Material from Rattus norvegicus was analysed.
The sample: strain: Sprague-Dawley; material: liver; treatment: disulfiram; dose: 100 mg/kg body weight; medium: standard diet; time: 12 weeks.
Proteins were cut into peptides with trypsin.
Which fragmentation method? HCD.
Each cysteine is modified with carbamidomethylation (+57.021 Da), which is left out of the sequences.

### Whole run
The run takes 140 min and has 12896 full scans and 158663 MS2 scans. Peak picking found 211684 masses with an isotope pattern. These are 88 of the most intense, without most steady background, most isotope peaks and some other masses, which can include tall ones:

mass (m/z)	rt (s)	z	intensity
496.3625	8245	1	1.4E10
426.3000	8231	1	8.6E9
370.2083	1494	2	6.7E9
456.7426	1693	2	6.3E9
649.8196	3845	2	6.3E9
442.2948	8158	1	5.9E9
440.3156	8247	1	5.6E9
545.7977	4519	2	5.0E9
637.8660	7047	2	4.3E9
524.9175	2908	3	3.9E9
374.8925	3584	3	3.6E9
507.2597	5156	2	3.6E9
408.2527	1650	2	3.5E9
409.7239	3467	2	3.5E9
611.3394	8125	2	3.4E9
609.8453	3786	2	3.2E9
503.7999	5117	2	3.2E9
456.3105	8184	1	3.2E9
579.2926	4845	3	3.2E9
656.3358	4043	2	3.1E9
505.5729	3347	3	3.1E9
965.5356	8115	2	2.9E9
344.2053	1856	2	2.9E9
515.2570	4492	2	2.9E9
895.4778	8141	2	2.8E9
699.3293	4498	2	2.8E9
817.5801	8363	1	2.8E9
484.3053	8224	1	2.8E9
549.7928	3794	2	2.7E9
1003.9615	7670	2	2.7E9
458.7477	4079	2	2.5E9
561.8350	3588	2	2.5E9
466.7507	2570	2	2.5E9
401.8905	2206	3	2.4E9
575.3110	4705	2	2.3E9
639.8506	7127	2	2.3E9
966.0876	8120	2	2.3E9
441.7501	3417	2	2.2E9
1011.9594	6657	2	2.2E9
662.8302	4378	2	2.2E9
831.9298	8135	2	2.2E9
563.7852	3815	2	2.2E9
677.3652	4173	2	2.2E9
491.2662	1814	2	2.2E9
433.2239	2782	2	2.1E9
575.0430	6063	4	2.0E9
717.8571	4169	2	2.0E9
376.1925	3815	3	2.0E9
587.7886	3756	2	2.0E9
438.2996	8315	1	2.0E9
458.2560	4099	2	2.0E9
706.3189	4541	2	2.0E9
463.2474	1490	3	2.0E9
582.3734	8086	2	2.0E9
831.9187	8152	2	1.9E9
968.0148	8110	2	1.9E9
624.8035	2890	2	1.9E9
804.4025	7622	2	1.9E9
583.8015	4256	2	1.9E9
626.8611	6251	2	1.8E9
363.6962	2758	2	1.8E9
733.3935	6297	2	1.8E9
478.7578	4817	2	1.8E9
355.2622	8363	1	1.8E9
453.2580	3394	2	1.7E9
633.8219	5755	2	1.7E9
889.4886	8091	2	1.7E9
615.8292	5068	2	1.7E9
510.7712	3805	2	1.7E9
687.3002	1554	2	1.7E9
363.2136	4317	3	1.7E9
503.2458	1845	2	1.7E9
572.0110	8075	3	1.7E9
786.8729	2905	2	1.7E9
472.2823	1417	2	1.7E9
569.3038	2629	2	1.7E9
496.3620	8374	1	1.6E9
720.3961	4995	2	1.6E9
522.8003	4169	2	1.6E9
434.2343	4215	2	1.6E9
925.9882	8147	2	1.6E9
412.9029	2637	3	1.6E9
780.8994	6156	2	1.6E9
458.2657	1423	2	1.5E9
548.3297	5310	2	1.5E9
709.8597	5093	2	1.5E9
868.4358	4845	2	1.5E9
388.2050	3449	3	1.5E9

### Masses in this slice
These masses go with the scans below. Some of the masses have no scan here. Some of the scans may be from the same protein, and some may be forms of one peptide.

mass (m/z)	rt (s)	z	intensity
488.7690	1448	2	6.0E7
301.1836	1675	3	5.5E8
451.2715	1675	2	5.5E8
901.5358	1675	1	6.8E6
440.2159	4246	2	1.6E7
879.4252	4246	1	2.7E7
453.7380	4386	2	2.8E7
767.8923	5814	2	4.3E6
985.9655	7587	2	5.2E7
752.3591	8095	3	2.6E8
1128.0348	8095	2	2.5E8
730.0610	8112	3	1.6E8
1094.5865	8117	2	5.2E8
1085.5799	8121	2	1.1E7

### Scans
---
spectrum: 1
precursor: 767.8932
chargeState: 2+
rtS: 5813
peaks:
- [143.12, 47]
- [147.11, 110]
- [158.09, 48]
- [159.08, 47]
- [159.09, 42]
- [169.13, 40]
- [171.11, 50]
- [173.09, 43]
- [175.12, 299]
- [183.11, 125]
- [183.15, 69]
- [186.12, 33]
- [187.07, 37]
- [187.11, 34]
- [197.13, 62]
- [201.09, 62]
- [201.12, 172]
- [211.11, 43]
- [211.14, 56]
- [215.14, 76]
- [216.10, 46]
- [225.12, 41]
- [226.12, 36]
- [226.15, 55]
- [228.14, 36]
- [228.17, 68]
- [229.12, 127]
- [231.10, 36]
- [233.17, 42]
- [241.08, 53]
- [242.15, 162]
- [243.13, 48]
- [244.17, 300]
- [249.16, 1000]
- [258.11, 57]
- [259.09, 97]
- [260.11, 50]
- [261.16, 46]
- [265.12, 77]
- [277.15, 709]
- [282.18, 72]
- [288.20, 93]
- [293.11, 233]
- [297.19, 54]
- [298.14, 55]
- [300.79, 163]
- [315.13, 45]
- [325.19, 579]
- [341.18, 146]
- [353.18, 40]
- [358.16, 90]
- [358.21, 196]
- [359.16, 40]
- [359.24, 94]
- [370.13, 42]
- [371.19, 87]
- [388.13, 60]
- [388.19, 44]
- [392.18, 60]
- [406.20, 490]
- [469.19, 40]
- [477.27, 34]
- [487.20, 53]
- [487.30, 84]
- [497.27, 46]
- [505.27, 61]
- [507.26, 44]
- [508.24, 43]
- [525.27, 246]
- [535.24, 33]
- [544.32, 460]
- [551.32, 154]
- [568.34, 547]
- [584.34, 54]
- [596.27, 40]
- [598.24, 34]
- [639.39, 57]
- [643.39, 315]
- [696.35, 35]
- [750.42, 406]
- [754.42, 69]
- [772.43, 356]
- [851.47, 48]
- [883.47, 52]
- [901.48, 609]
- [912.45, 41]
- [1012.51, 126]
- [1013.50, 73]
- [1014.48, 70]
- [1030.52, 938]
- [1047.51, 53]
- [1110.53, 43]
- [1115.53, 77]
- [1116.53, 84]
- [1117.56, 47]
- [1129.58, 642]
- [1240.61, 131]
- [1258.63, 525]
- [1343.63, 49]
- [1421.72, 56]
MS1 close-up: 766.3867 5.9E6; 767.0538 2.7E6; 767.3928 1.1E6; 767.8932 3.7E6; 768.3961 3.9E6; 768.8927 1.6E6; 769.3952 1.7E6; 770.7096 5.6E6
Call: LYEVEEEVGQAIR
Assignment confidence: confident
Annotation:
mz,ion
158.09,y1-NH3
175.12,y1
201.12,internal EV-CO
211.11,internal EV-H2O
229.12,internal EV
231.10,internal EE-CO
241.08,internal EE-H2O
249.16,a2
259.09,internal EE
265.12,internal YE-CO
277.15,b2
288.20,y2
293.11,internal YE
358.16,internal EVE
359.24,y3
370.13,internal EEE-H2O
388.13,internal EEE
388.19,b3-H2O
392.18,internal YEV
406.20,b3
477.27,a4
487.20,internal EVEE
487.30,y4
505.27,b4
544.32,y5
643.39,y6
754.42,y7-H2O
772.43,y7
883.47,y8-H2O
901.48,y8
1012.51,y9-H2O
1013.50,y9-NH3
1030.52,y9
1129.58,y10
1240.61,y11-H2O
1258.63,y11
1343.63,b12-NH3

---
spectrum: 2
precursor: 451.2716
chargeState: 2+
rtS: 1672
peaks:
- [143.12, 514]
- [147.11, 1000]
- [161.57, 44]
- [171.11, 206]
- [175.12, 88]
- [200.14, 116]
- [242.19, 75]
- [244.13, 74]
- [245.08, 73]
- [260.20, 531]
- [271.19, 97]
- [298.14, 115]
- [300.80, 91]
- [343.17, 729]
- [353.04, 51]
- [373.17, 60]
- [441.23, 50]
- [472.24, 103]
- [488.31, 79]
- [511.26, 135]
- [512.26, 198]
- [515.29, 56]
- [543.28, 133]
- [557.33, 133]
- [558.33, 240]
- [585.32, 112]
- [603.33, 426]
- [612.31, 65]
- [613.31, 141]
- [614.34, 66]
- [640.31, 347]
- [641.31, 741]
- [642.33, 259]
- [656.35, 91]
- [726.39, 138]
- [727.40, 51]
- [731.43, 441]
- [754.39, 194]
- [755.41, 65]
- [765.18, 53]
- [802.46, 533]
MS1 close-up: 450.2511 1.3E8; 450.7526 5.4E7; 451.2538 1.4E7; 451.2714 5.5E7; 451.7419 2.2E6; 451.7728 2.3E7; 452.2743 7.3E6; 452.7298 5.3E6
Call: VAKDEVIK
Assignment confidence: confident
Annotation:
mz,ion
143.12,a2
147.11,y1
171.11,b2
200.14,internal AK
242.19,y2-H2O
244.13,internal KD
245.08,internal DE
260.20,y2
373.17,internal KDE
472.24,internal KDEV
488.31,y4
543.28,b5
585.32,y5-H2O
603.33,y5
731.43,y6
802.46,y7
Likely interfering peptide: RADPAELK [z=2] - b3 343.17, b5 511.26, y5 557.33, b6 640.31

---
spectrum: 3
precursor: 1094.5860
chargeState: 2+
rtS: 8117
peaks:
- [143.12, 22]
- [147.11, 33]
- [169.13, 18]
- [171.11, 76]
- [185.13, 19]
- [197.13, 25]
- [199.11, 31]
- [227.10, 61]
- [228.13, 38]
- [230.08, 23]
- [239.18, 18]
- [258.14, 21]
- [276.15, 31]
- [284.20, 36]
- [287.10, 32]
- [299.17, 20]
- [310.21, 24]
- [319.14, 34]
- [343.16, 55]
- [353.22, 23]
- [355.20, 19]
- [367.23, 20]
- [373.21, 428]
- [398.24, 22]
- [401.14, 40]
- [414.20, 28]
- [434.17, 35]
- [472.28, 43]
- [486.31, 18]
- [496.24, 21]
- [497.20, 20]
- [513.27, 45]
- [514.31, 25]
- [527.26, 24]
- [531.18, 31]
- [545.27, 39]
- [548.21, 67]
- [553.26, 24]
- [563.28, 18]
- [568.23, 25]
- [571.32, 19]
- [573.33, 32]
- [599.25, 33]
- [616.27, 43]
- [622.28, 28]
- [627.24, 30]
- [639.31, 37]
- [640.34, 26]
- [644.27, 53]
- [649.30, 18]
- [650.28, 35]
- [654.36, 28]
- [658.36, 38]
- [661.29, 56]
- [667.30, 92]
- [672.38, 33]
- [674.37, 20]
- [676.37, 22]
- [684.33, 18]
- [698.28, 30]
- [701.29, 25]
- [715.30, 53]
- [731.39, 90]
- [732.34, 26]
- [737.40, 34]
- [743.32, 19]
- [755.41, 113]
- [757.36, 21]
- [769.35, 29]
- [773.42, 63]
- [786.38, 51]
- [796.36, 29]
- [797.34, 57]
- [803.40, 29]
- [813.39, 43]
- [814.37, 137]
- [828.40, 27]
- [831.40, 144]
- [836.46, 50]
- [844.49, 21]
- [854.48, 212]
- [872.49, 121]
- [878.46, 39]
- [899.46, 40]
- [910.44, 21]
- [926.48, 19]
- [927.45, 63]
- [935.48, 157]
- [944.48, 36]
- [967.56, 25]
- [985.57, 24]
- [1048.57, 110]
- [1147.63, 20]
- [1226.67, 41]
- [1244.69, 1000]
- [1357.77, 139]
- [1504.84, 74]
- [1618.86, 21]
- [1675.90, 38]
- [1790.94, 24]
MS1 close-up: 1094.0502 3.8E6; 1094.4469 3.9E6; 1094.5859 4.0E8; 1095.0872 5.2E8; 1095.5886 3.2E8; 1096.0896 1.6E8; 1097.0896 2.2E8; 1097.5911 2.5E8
Call: VALNDGNFIPVLGFGTTVPEK
Assignment confidence: confident
Annotation:
mz,ion
143.12,a2
147.11,y1
169.13,internal PV-CO
171.11,b2
185.13,internal AL
197.13,internal PV
199.11,internal PE-CO
227.10,internal PE
228.13,internal LN
230.08,internal ND
258.14,y2-H2O
276.15,y2
284.20,b3
287.10,internal NDG
299.17,internal ALN
310.21,internal IPV
319.14,internal GNF
343.16,internal LND
355.20,y3-H2O
367.23,internal PVLG
373.21,y3
398.24,b4
414.20,internal ALND
434.17,internal DGNF
472.28,y4
496.24,b5-NH3
513.27,b5
553.26,b6-NH3
571.32,internal PVLGFG
573.33,y5
667.30,b7-NH3
674.37,y6
684.33,b7
731.39,y7
803.40,a8
813.39,b8-H2O
814.37,b8-NH3
831.40,b8
878.46,y8
926.48,b9-H2O
927.45,b9-NH3
935.48,y9
944.48,b9
1048.57,y10
1147.63,y11
1226.67,y12-H2O
1244.69,y12
1357.77,y13
1504.84,y14
1675.90,y16
1790.94,y17

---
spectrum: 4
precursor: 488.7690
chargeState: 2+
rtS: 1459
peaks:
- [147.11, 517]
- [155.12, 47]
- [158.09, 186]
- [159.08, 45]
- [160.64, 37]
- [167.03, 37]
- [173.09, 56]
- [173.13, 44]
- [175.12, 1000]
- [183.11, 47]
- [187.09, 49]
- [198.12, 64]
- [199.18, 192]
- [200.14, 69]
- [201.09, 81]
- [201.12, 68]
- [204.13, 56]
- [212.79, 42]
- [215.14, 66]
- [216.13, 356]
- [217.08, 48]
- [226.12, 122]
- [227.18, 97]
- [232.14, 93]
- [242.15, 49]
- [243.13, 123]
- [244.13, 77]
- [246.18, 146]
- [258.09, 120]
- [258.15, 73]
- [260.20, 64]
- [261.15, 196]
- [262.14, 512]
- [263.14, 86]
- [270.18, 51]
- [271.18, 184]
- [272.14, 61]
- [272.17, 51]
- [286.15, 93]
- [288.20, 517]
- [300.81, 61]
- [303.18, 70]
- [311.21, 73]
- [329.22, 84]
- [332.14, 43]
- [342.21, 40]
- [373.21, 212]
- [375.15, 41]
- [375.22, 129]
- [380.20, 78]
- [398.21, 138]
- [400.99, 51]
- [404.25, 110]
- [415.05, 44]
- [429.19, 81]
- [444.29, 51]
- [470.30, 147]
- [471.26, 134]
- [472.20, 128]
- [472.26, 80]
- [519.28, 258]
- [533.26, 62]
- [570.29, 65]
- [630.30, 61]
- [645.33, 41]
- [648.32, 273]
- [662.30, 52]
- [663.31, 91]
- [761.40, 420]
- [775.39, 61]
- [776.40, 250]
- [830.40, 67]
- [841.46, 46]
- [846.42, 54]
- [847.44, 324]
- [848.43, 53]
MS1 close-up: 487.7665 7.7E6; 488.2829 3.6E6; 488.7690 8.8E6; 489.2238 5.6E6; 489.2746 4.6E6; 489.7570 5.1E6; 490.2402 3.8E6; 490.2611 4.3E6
Call: SKIEDGTVK
Assignment confidence: confident
Annotation:
mz,ion
147.11,y1
198.12,b2-H2O
216.13,b2
246.18,y2
258.15,internal GTV
311.21,b3-H2O
329.22,b3
404.25,y4
519.28,y5
648.32,y6
761.40,y7

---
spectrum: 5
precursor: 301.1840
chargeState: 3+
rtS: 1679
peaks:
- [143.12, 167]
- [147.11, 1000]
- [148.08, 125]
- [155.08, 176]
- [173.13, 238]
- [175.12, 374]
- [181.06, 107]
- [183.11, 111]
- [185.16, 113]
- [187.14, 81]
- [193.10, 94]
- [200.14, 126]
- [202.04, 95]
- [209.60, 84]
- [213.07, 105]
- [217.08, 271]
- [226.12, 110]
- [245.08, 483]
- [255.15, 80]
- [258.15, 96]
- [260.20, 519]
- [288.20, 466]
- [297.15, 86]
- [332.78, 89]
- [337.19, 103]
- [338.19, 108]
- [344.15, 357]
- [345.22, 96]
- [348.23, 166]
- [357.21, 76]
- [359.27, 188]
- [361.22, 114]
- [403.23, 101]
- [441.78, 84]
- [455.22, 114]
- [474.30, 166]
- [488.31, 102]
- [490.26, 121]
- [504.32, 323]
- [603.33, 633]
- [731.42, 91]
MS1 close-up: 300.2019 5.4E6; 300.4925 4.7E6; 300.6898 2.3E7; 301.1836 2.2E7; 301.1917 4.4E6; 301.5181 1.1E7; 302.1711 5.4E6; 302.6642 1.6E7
The same neutral mass as scan 2, in a different charge state and at about the same time. Shared peaks include scan 2's y1, y2, y4, y5 and y6.
Call: VAKDEVIK
Assignment confidence: confident
Annotation:
mz,ion
143.12,a2
147.11,y1
260.20,y2
344.15,internal DEV
357.21,y6-H2O(2+)
359.27,y3
488.31,y4
603.33,y5
731.42,y6

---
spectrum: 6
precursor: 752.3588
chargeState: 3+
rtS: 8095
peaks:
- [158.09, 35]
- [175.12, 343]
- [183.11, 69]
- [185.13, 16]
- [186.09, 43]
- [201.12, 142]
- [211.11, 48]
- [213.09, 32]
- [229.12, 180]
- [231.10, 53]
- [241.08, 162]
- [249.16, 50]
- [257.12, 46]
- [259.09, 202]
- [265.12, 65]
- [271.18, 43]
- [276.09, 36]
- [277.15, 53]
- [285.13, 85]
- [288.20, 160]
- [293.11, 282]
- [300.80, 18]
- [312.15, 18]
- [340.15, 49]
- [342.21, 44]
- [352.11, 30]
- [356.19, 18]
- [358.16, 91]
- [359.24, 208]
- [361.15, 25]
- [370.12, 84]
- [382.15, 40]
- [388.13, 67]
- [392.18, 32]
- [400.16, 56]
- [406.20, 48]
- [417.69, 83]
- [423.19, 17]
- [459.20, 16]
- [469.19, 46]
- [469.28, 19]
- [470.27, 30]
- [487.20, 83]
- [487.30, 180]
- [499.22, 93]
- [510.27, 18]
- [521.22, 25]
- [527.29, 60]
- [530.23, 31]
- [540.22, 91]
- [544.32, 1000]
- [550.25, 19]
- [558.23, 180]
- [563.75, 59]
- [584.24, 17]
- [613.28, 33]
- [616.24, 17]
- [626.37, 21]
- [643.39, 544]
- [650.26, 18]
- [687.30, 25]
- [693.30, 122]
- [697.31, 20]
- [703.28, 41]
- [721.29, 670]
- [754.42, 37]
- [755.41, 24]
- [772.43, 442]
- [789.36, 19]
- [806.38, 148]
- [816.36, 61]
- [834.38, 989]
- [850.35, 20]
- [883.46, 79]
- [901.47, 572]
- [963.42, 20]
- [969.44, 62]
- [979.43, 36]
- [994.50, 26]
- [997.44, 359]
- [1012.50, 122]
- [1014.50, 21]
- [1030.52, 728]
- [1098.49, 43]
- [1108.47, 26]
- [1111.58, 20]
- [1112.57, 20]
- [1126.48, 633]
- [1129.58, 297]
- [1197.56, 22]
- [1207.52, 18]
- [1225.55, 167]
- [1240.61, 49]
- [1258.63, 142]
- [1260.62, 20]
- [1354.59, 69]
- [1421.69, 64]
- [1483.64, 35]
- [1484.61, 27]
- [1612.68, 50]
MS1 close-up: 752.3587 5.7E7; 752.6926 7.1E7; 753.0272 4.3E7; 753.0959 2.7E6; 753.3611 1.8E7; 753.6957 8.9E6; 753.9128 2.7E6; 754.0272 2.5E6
Compared with scan 1, this peptide measures about 720.28 Da heavier. Shared peaks include scan 1's y4, y5, y6, y7, y8, y9, y10 and y11. Moved by the same mass: scan 1's b2 to 997.44 (b8 here), b3 to 1126.48 (b9 here), b4 to 1225.55 (b10 here).
Call: HFDSAYLYEVEEEVGQAIR
Assignment confidence: confident
Annotation:
mz,ion
158.09,y1-NH3
175.12,y1
185.13,internal AI
186.09,internal GQ
201.12,internal EV-CO
211.11,internal EV-H2O
229.12,internal EV
231.10,internal EE-CO
241.08,internal EE-H2O
249.16,internal YL-CO
259.09,internal EE
265.12,internal YE-CO
271.18,y2-NH3
277.15,internal YL
285.13,b2
288.20,y2
293.11,internal YE
340.15,internal EVE-H2O
342.21,y3-NH3
356.19,internal VGQA
358.16,internal EVE
359.24,y3
361.15,b6(2+)
370.12,internal EEE-H2O
382.15,b3-H2O
388.13,internal EEE
392.18,internal YEV
400.16,b3
406.20,internal LYE
417.69,b7(2+)
470.27,y4-NH3
487.20,internal EVEE
487.30,y4
499.22,b8(2+)
521.22,internal YEVE
527.29,y5-NH3
530.23,a5
540.22,b5-H2O
544.32,y5
558.23,b5
563.75,b9(2+)
613.28,b10(2+)
643.39,y6
693.30,a6
703.28,b6-H2O
721.29,b6
754.42,y7-H2O
772.43,y7
806.38,a7
816.36,b7-H2O
834.38,b7
883.46,y8-H2O
901.47,y8
969.44,a8
979.43,b8-H2O
997.44,b8
1012.50,y9-H2O
1030.52,y9
1098.49,a9
1108.47,b9-H2O
1111.58,y10-H2O
1112.57,y10-NH3
1126.48,b9
1129.58,y10
1197.56,a10
1225.55,b10
1240.61,y11-H2O
1258.63,y11
1354.59,b11
1421.69,y12
1483.64,b12
1612.68,b13

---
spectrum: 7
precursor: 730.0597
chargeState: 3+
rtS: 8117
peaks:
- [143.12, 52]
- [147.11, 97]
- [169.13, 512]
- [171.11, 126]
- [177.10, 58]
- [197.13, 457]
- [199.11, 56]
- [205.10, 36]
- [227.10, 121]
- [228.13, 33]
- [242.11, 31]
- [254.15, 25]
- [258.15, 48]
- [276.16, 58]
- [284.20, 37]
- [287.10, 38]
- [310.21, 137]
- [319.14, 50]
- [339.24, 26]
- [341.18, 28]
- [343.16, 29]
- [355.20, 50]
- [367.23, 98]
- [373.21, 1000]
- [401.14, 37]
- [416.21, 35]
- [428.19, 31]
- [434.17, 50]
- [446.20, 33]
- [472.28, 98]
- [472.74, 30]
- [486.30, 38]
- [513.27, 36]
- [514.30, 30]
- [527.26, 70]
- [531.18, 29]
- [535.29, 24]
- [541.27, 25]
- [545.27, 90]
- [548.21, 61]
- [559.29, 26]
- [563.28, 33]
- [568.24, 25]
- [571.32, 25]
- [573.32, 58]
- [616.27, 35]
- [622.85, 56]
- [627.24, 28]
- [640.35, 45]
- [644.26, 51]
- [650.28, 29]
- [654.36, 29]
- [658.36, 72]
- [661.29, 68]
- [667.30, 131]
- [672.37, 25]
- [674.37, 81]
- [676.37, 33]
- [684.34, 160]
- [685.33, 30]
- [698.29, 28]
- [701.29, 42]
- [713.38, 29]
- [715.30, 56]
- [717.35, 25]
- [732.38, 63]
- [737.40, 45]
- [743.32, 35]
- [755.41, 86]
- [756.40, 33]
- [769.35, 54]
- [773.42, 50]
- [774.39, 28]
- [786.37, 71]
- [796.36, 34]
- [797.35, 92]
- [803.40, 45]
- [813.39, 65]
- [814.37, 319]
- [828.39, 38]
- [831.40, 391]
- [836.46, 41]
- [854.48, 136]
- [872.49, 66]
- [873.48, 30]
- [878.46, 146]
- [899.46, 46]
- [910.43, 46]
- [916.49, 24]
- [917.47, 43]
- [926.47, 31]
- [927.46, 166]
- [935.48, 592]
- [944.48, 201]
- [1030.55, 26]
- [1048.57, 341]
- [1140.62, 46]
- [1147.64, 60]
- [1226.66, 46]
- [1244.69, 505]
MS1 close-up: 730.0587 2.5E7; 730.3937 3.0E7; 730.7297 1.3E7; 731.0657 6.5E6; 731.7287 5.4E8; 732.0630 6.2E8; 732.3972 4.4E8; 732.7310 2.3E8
The same neutral mass as scan 3, at another charge and at about the same time. The peaks in common include that scan's y4, y5, y6, y8, y9, y10, y11 and y12.
Call: VALNDGNFIPVLGFGTTVPEK
Assignment confidence: confident
Annotation:
mz,ion
143.12,a2
147.11,y1
169.13,internal PV-CO
171.11,b2
177.10,internal GF-CO
197.13,internal PV
199.11,internal PE-CO
205.10,internal GF
227.10,internal PE
228.13,internal LN
258.15,y2-H2O
276.16,y2
284.20,b3
287.10,internal NDG
310.21,internal IPV
319.14,internal GNF
343.16,internal LND
355.20,y3-H2O
367.23,internal PVLG
373.21,y3
401.14,internal NDGN
434.17,internal DGNF
472.28,y4
513.27,b5
573.32,y5
622.85,y12(2+)
667.30,b7-NH3
674.37,y6
684.34,b7
713.38,y7-H2O
803.40,a8
813.39,b8-H2O
814.37,b8-NH3
831.40,b8
878.46,y8
916.49,a9
917.47,y9-H2O
926.47,b9-H2O
927.46,b9-NH3
935.48,y9
944.48,b9
1030.55,y10-H2O
1048.57,y10
1147.64,y11
1244.69,y12

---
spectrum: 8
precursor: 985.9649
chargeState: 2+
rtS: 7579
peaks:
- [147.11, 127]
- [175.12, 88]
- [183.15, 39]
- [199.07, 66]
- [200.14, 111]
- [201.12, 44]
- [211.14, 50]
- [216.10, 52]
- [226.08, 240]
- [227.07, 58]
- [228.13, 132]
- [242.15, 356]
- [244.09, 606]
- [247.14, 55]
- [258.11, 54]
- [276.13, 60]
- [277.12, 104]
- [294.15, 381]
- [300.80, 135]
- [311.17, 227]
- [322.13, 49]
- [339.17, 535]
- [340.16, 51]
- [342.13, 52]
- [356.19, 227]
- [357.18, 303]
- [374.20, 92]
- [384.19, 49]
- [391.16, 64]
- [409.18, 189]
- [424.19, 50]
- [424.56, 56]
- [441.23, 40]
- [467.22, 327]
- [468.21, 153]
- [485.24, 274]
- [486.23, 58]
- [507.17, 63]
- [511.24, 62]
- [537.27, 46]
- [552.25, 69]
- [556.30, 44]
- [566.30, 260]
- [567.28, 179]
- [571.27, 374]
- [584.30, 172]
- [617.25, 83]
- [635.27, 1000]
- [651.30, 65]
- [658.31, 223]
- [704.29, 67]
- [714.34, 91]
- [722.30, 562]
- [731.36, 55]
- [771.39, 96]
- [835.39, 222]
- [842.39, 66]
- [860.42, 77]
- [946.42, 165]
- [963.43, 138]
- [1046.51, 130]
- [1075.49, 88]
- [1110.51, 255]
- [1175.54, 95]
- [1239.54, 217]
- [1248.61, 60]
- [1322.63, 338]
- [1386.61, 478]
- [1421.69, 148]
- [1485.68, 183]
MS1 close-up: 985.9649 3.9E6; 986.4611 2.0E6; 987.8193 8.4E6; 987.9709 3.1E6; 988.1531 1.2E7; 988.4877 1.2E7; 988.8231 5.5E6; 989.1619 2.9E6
Call: ENLQVFEFQLSPEDM(ox)K isolated at M+1
Assignment confidence: probable
Annotation:
mz,ion
147.11,y1
200.14,internal NL-CO
201.12,internal LS
216.10,a2
226.08,b2-H2O
227.07,b2-NH3
228.13,internal NL
242.15,internal LQ
244.09,b2
247.14,internal VF
276.13,internal FQ
277.12,y2-NH3
294.15,y2
339.17,b3-H2O
340.16,b3-NH3
342.13,internal PED
356.19,internal NLQ
357.18,b3
391.16,y3-H2O
409.18,y3
424.19,internal FEF
467.22,b4-H2O
468.21,b4-NH3
485.24,b4
552.25,internal FEFQ
566.30,b5-H2O
567.28,b5-NH3
571.27,y5-CH4SO
584.30,b5
617.25,y5-H2O
635.27,y5
658.31,y6-CH4SO
704.29,y6-H2O
714.34,b6-NH3
722.30,y6
771.39,y7-CH4SO
835.39,y7
842.39,b7-H2O
860.42,b7
946.42,y8-NH3
963.43,y8
1110.51,y9
1239.54,y10
1248.61,b10
1322.63,y11-CH4SO
1386.61,y11
1421.69,y12-CH4SO
1485.68,y12

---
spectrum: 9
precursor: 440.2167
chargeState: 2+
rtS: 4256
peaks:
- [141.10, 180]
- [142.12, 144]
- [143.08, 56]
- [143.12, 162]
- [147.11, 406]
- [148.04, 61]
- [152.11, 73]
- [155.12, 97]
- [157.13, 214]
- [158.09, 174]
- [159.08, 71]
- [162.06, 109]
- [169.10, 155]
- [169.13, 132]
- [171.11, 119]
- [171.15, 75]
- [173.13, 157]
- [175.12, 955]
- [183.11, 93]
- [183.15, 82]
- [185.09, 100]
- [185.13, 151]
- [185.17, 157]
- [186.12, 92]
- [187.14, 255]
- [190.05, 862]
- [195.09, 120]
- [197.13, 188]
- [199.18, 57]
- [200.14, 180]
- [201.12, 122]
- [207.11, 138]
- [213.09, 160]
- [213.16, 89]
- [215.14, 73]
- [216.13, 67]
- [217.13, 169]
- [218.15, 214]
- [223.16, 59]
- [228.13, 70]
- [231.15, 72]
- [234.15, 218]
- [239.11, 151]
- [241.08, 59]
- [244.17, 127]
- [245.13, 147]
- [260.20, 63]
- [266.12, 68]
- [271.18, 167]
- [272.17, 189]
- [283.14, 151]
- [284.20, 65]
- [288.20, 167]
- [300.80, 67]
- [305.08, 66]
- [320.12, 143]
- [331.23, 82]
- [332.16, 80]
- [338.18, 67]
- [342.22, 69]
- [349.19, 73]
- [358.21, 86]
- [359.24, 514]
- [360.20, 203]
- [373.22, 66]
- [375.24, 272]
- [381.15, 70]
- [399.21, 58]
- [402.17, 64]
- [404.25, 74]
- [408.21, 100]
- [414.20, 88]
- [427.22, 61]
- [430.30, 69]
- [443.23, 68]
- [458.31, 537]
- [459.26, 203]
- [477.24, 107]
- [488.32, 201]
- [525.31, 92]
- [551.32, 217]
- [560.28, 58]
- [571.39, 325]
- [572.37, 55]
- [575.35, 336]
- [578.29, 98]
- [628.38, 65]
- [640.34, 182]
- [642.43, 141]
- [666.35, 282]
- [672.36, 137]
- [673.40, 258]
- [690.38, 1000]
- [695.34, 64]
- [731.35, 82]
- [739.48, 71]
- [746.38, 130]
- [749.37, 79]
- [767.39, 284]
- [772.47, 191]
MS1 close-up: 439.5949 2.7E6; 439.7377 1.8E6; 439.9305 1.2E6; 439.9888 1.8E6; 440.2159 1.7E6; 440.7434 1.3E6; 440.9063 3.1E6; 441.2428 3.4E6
Call: (ac)-M(ox)DSISLR
Assignment confidence: confident
Annotation:
mz,ion
158.09,y1-NH3
162.06,a1
175.12,y1
190.05,b1
241.08,b2-CH4SO
271.18,y2-NH3
288.20,y2
305.08,b2
358.21,y3-NH3
375.24,y3
408.21,precursor-CH4SO(2+)
488.32,y4
575.35,y5
672.36,y6-H2O
690.38,y6
Likely interfering peptide: ITDFGLSK [z=2] - y1 147.11, b2 215.14, y2 234.15, y4 404.25, y5 551.32, y6 666.35, y7 767.39

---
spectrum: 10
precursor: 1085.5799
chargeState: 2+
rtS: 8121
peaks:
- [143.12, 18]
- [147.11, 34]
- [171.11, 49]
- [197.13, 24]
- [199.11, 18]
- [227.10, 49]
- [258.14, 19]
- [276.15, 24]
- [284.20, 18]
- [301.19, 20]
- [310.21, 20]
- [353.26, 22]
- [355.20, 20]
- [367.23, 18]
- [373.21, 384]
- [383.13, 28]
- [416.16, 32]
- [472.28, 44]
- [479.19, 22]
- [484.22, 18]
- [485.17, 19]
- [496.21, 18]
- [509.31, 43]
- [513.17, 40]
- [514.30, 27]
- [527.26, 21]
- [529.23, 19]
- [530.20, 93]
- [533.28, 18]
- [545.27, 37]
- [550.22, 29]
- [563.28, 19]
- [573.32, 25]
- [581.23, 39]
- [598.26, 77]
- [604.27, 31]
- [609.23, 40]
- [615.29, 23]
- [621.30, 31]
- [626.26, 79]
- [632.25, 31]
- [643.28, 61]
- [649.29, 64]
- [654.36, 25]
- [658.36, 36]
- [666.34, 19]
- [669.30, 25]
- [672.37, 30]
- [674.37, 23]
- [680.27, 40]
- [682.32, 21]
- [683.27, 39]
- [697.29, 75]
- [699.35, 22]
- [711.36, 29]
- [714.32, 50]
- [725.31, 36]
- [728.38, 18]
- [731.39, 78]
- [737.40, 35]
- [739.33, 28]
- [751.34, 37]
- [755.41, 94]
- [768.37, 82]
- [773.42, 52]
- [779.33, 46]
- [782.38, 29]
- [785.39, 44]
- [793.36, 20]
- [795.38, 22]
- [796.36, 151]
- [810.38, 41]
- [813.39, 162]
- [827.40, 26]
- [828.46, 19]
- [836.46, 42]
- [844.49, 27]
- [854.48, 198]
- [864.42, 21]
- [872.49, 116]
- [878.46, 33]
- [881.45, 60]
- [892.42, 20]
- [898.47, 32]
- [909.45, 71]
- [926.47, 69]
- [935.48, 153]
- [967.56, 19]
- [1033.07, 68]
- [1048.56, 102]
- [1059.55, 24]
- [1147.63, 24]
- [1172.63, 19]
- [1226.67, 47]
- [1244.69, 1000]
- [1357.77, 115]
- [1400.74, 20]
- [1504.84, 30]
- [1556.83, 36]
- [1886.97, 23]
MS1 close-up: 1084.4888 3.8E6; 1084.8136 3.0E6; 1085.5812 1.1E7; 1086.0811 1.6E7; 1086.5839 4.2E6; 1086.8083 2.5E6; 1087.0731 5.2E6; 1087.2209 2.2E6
Against scan 7, the neutral mass is about 18.01 Da lighter. Recurring here: scan 7's y4, y5, y6, y8, y9, y10, y11 and y12. Moved by the same mass: that scan's b8 to 813.39, b9 to 926.47.
Call: VALND(-h2o)GNFIPVLGFGTTVPEK
Assignment confidence: probable
Annotation:
mz,ion
143.12,a2
147.11,y1
171.11,b2
197.13,internal PV
199.11,internal PE-CO
227.10,internal PE
258.14,y2-H2O
276.15,y2
284.20,b3
310.21,internal IPV
355.20,y3-H2O
367.23,internal PVLG
373.21,y3
383.13,internal ND(-h2o)GN
416.16,internal D(-h2o)GNF
472.28,y4
514.30,internal PVLGF
573.32,y5
649.29,b7-NH3
674.37,y6
731.39,y7
785.39,a8
795.38,b8-H2O
796.36,b8-NH3
813.39,b8
878.46,y8
898.47,a9
909.45,b9-NH3
926.47,b9
935.48,y9
1048.56,y10
1147.63,y11
1226.67,y12-H2O
1244.69,y12
1357.77,y13
1504.84,y14
1886.97,y18

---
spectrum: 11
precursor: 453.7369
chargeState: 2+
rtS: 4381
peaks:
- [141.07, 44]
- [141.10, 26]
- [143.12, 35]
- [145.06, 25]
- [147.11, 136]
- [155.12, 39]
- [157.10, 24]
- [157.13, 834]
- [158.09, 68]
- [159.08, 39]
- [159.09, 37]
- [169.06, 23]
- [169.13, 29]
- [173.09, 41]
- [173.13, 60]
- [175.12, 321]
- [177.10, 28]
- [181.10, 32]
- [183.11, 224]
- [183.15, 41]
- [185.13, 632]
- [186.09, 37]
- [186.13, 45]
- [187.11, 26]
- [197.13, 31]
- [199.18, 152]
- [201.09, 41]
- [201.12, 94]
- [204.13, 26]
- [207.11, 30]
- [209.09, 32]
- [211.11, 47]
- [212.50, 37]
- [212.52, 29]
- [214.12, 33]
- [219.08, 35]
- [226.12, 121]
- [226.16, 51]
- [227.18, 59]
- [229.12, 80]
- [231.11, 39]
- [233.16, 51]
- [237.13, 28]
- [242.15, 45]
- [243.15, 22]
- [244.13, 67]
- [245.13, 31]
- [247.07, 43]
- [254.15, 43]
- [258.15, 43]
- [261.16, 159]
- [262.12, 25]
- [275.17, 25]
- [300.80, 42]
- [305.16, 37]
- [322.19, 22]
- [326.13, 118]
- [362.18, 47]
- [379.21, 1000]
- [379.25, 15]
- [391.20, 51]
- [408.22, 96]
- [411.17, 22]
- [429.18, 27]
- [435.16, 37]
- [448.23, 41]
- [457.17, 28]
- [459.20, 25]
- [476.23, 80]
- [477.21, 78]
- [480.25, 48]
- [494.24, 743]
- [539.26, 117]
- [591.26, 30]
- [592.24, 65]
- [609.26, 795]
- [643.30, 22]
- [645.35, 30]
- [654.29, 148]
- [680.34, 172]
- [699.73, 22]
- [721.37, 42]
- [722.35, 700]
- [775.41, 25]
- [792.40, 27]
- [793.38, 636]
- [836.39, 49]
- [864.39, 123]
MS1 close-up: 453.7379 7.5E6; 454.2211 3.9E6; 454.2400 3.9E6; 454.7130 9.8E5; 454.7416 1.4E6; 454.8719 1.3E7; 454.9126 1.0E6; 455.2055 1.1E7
Call: IAIDN(deam)GFR
Assignment confidence: confident
Annotation:
mz,ion
157.13,a2
158.09,y1-NH3
175.12,y1
185.13,b2
201.12,internal ID-CO
229.12,internal ID
305.16,y2-NH3
322.19,y2
362.18,y3-NH3
379.21,y3
476.23,y4-H2O
477.21,y4-NH3
494.24,y4
592.24,y5-NH3
609.26,y5
722.35,y6
793.38,y7

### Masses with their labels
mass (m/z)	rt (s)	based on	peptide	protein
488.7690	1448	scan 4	SKIEDGTVK	Akr1c9 (or a close relative)
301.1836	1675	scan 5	VAKDEVIK	Akr1c9
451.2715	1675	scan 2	VAKDEVIK	Akr1c9
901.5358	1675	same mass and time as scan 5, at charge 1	VAKDEVIK	Akr1c9
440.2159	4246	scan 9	(ac)-M(ox)DSISLR	Akr1c9
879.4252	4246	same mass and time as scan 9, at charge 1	(ac)-M(ox)DSISLR	Akr1c9
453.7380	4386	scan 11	IAIDN(deam)GFR	Akr1c9
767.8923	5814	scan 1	LYEVEEEVGQAIR	Akr1c9
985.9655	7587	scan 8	ENLQVFEFQLSPEDM(ox)K isolated at M+1	Liver regeneration-related protein LRRG07 (Q7TNW9)
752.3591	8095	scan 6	HFDSAYLYEVEEEVGQAIR	Akr1c9
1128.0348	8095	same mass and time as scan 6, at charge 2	HFDSAYLYEVEEEVGQAIR	Akr1c9
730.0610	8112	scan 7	VALNDGNFIPVLGFGTTVPEK	Akr1c9
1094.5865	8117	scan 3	VALNDGNFIPVLGFGTTVPEK	Akr1c9
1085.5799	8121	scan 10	VALND(-h2o)GNFIPVLGFGTTVPEK	Akr1c9

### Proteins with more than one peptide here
- Scans 1, 2, 3, 4, 5, 6, 7, 9, 10 and 11: 7 peptides of 3-alpha-hydroxysteroid dehydrogenase (Akr1c9, P23457). These scans cover residues 1-36 and 40-75 of its 322 residues. 1 of the peptides could also come from a close relative.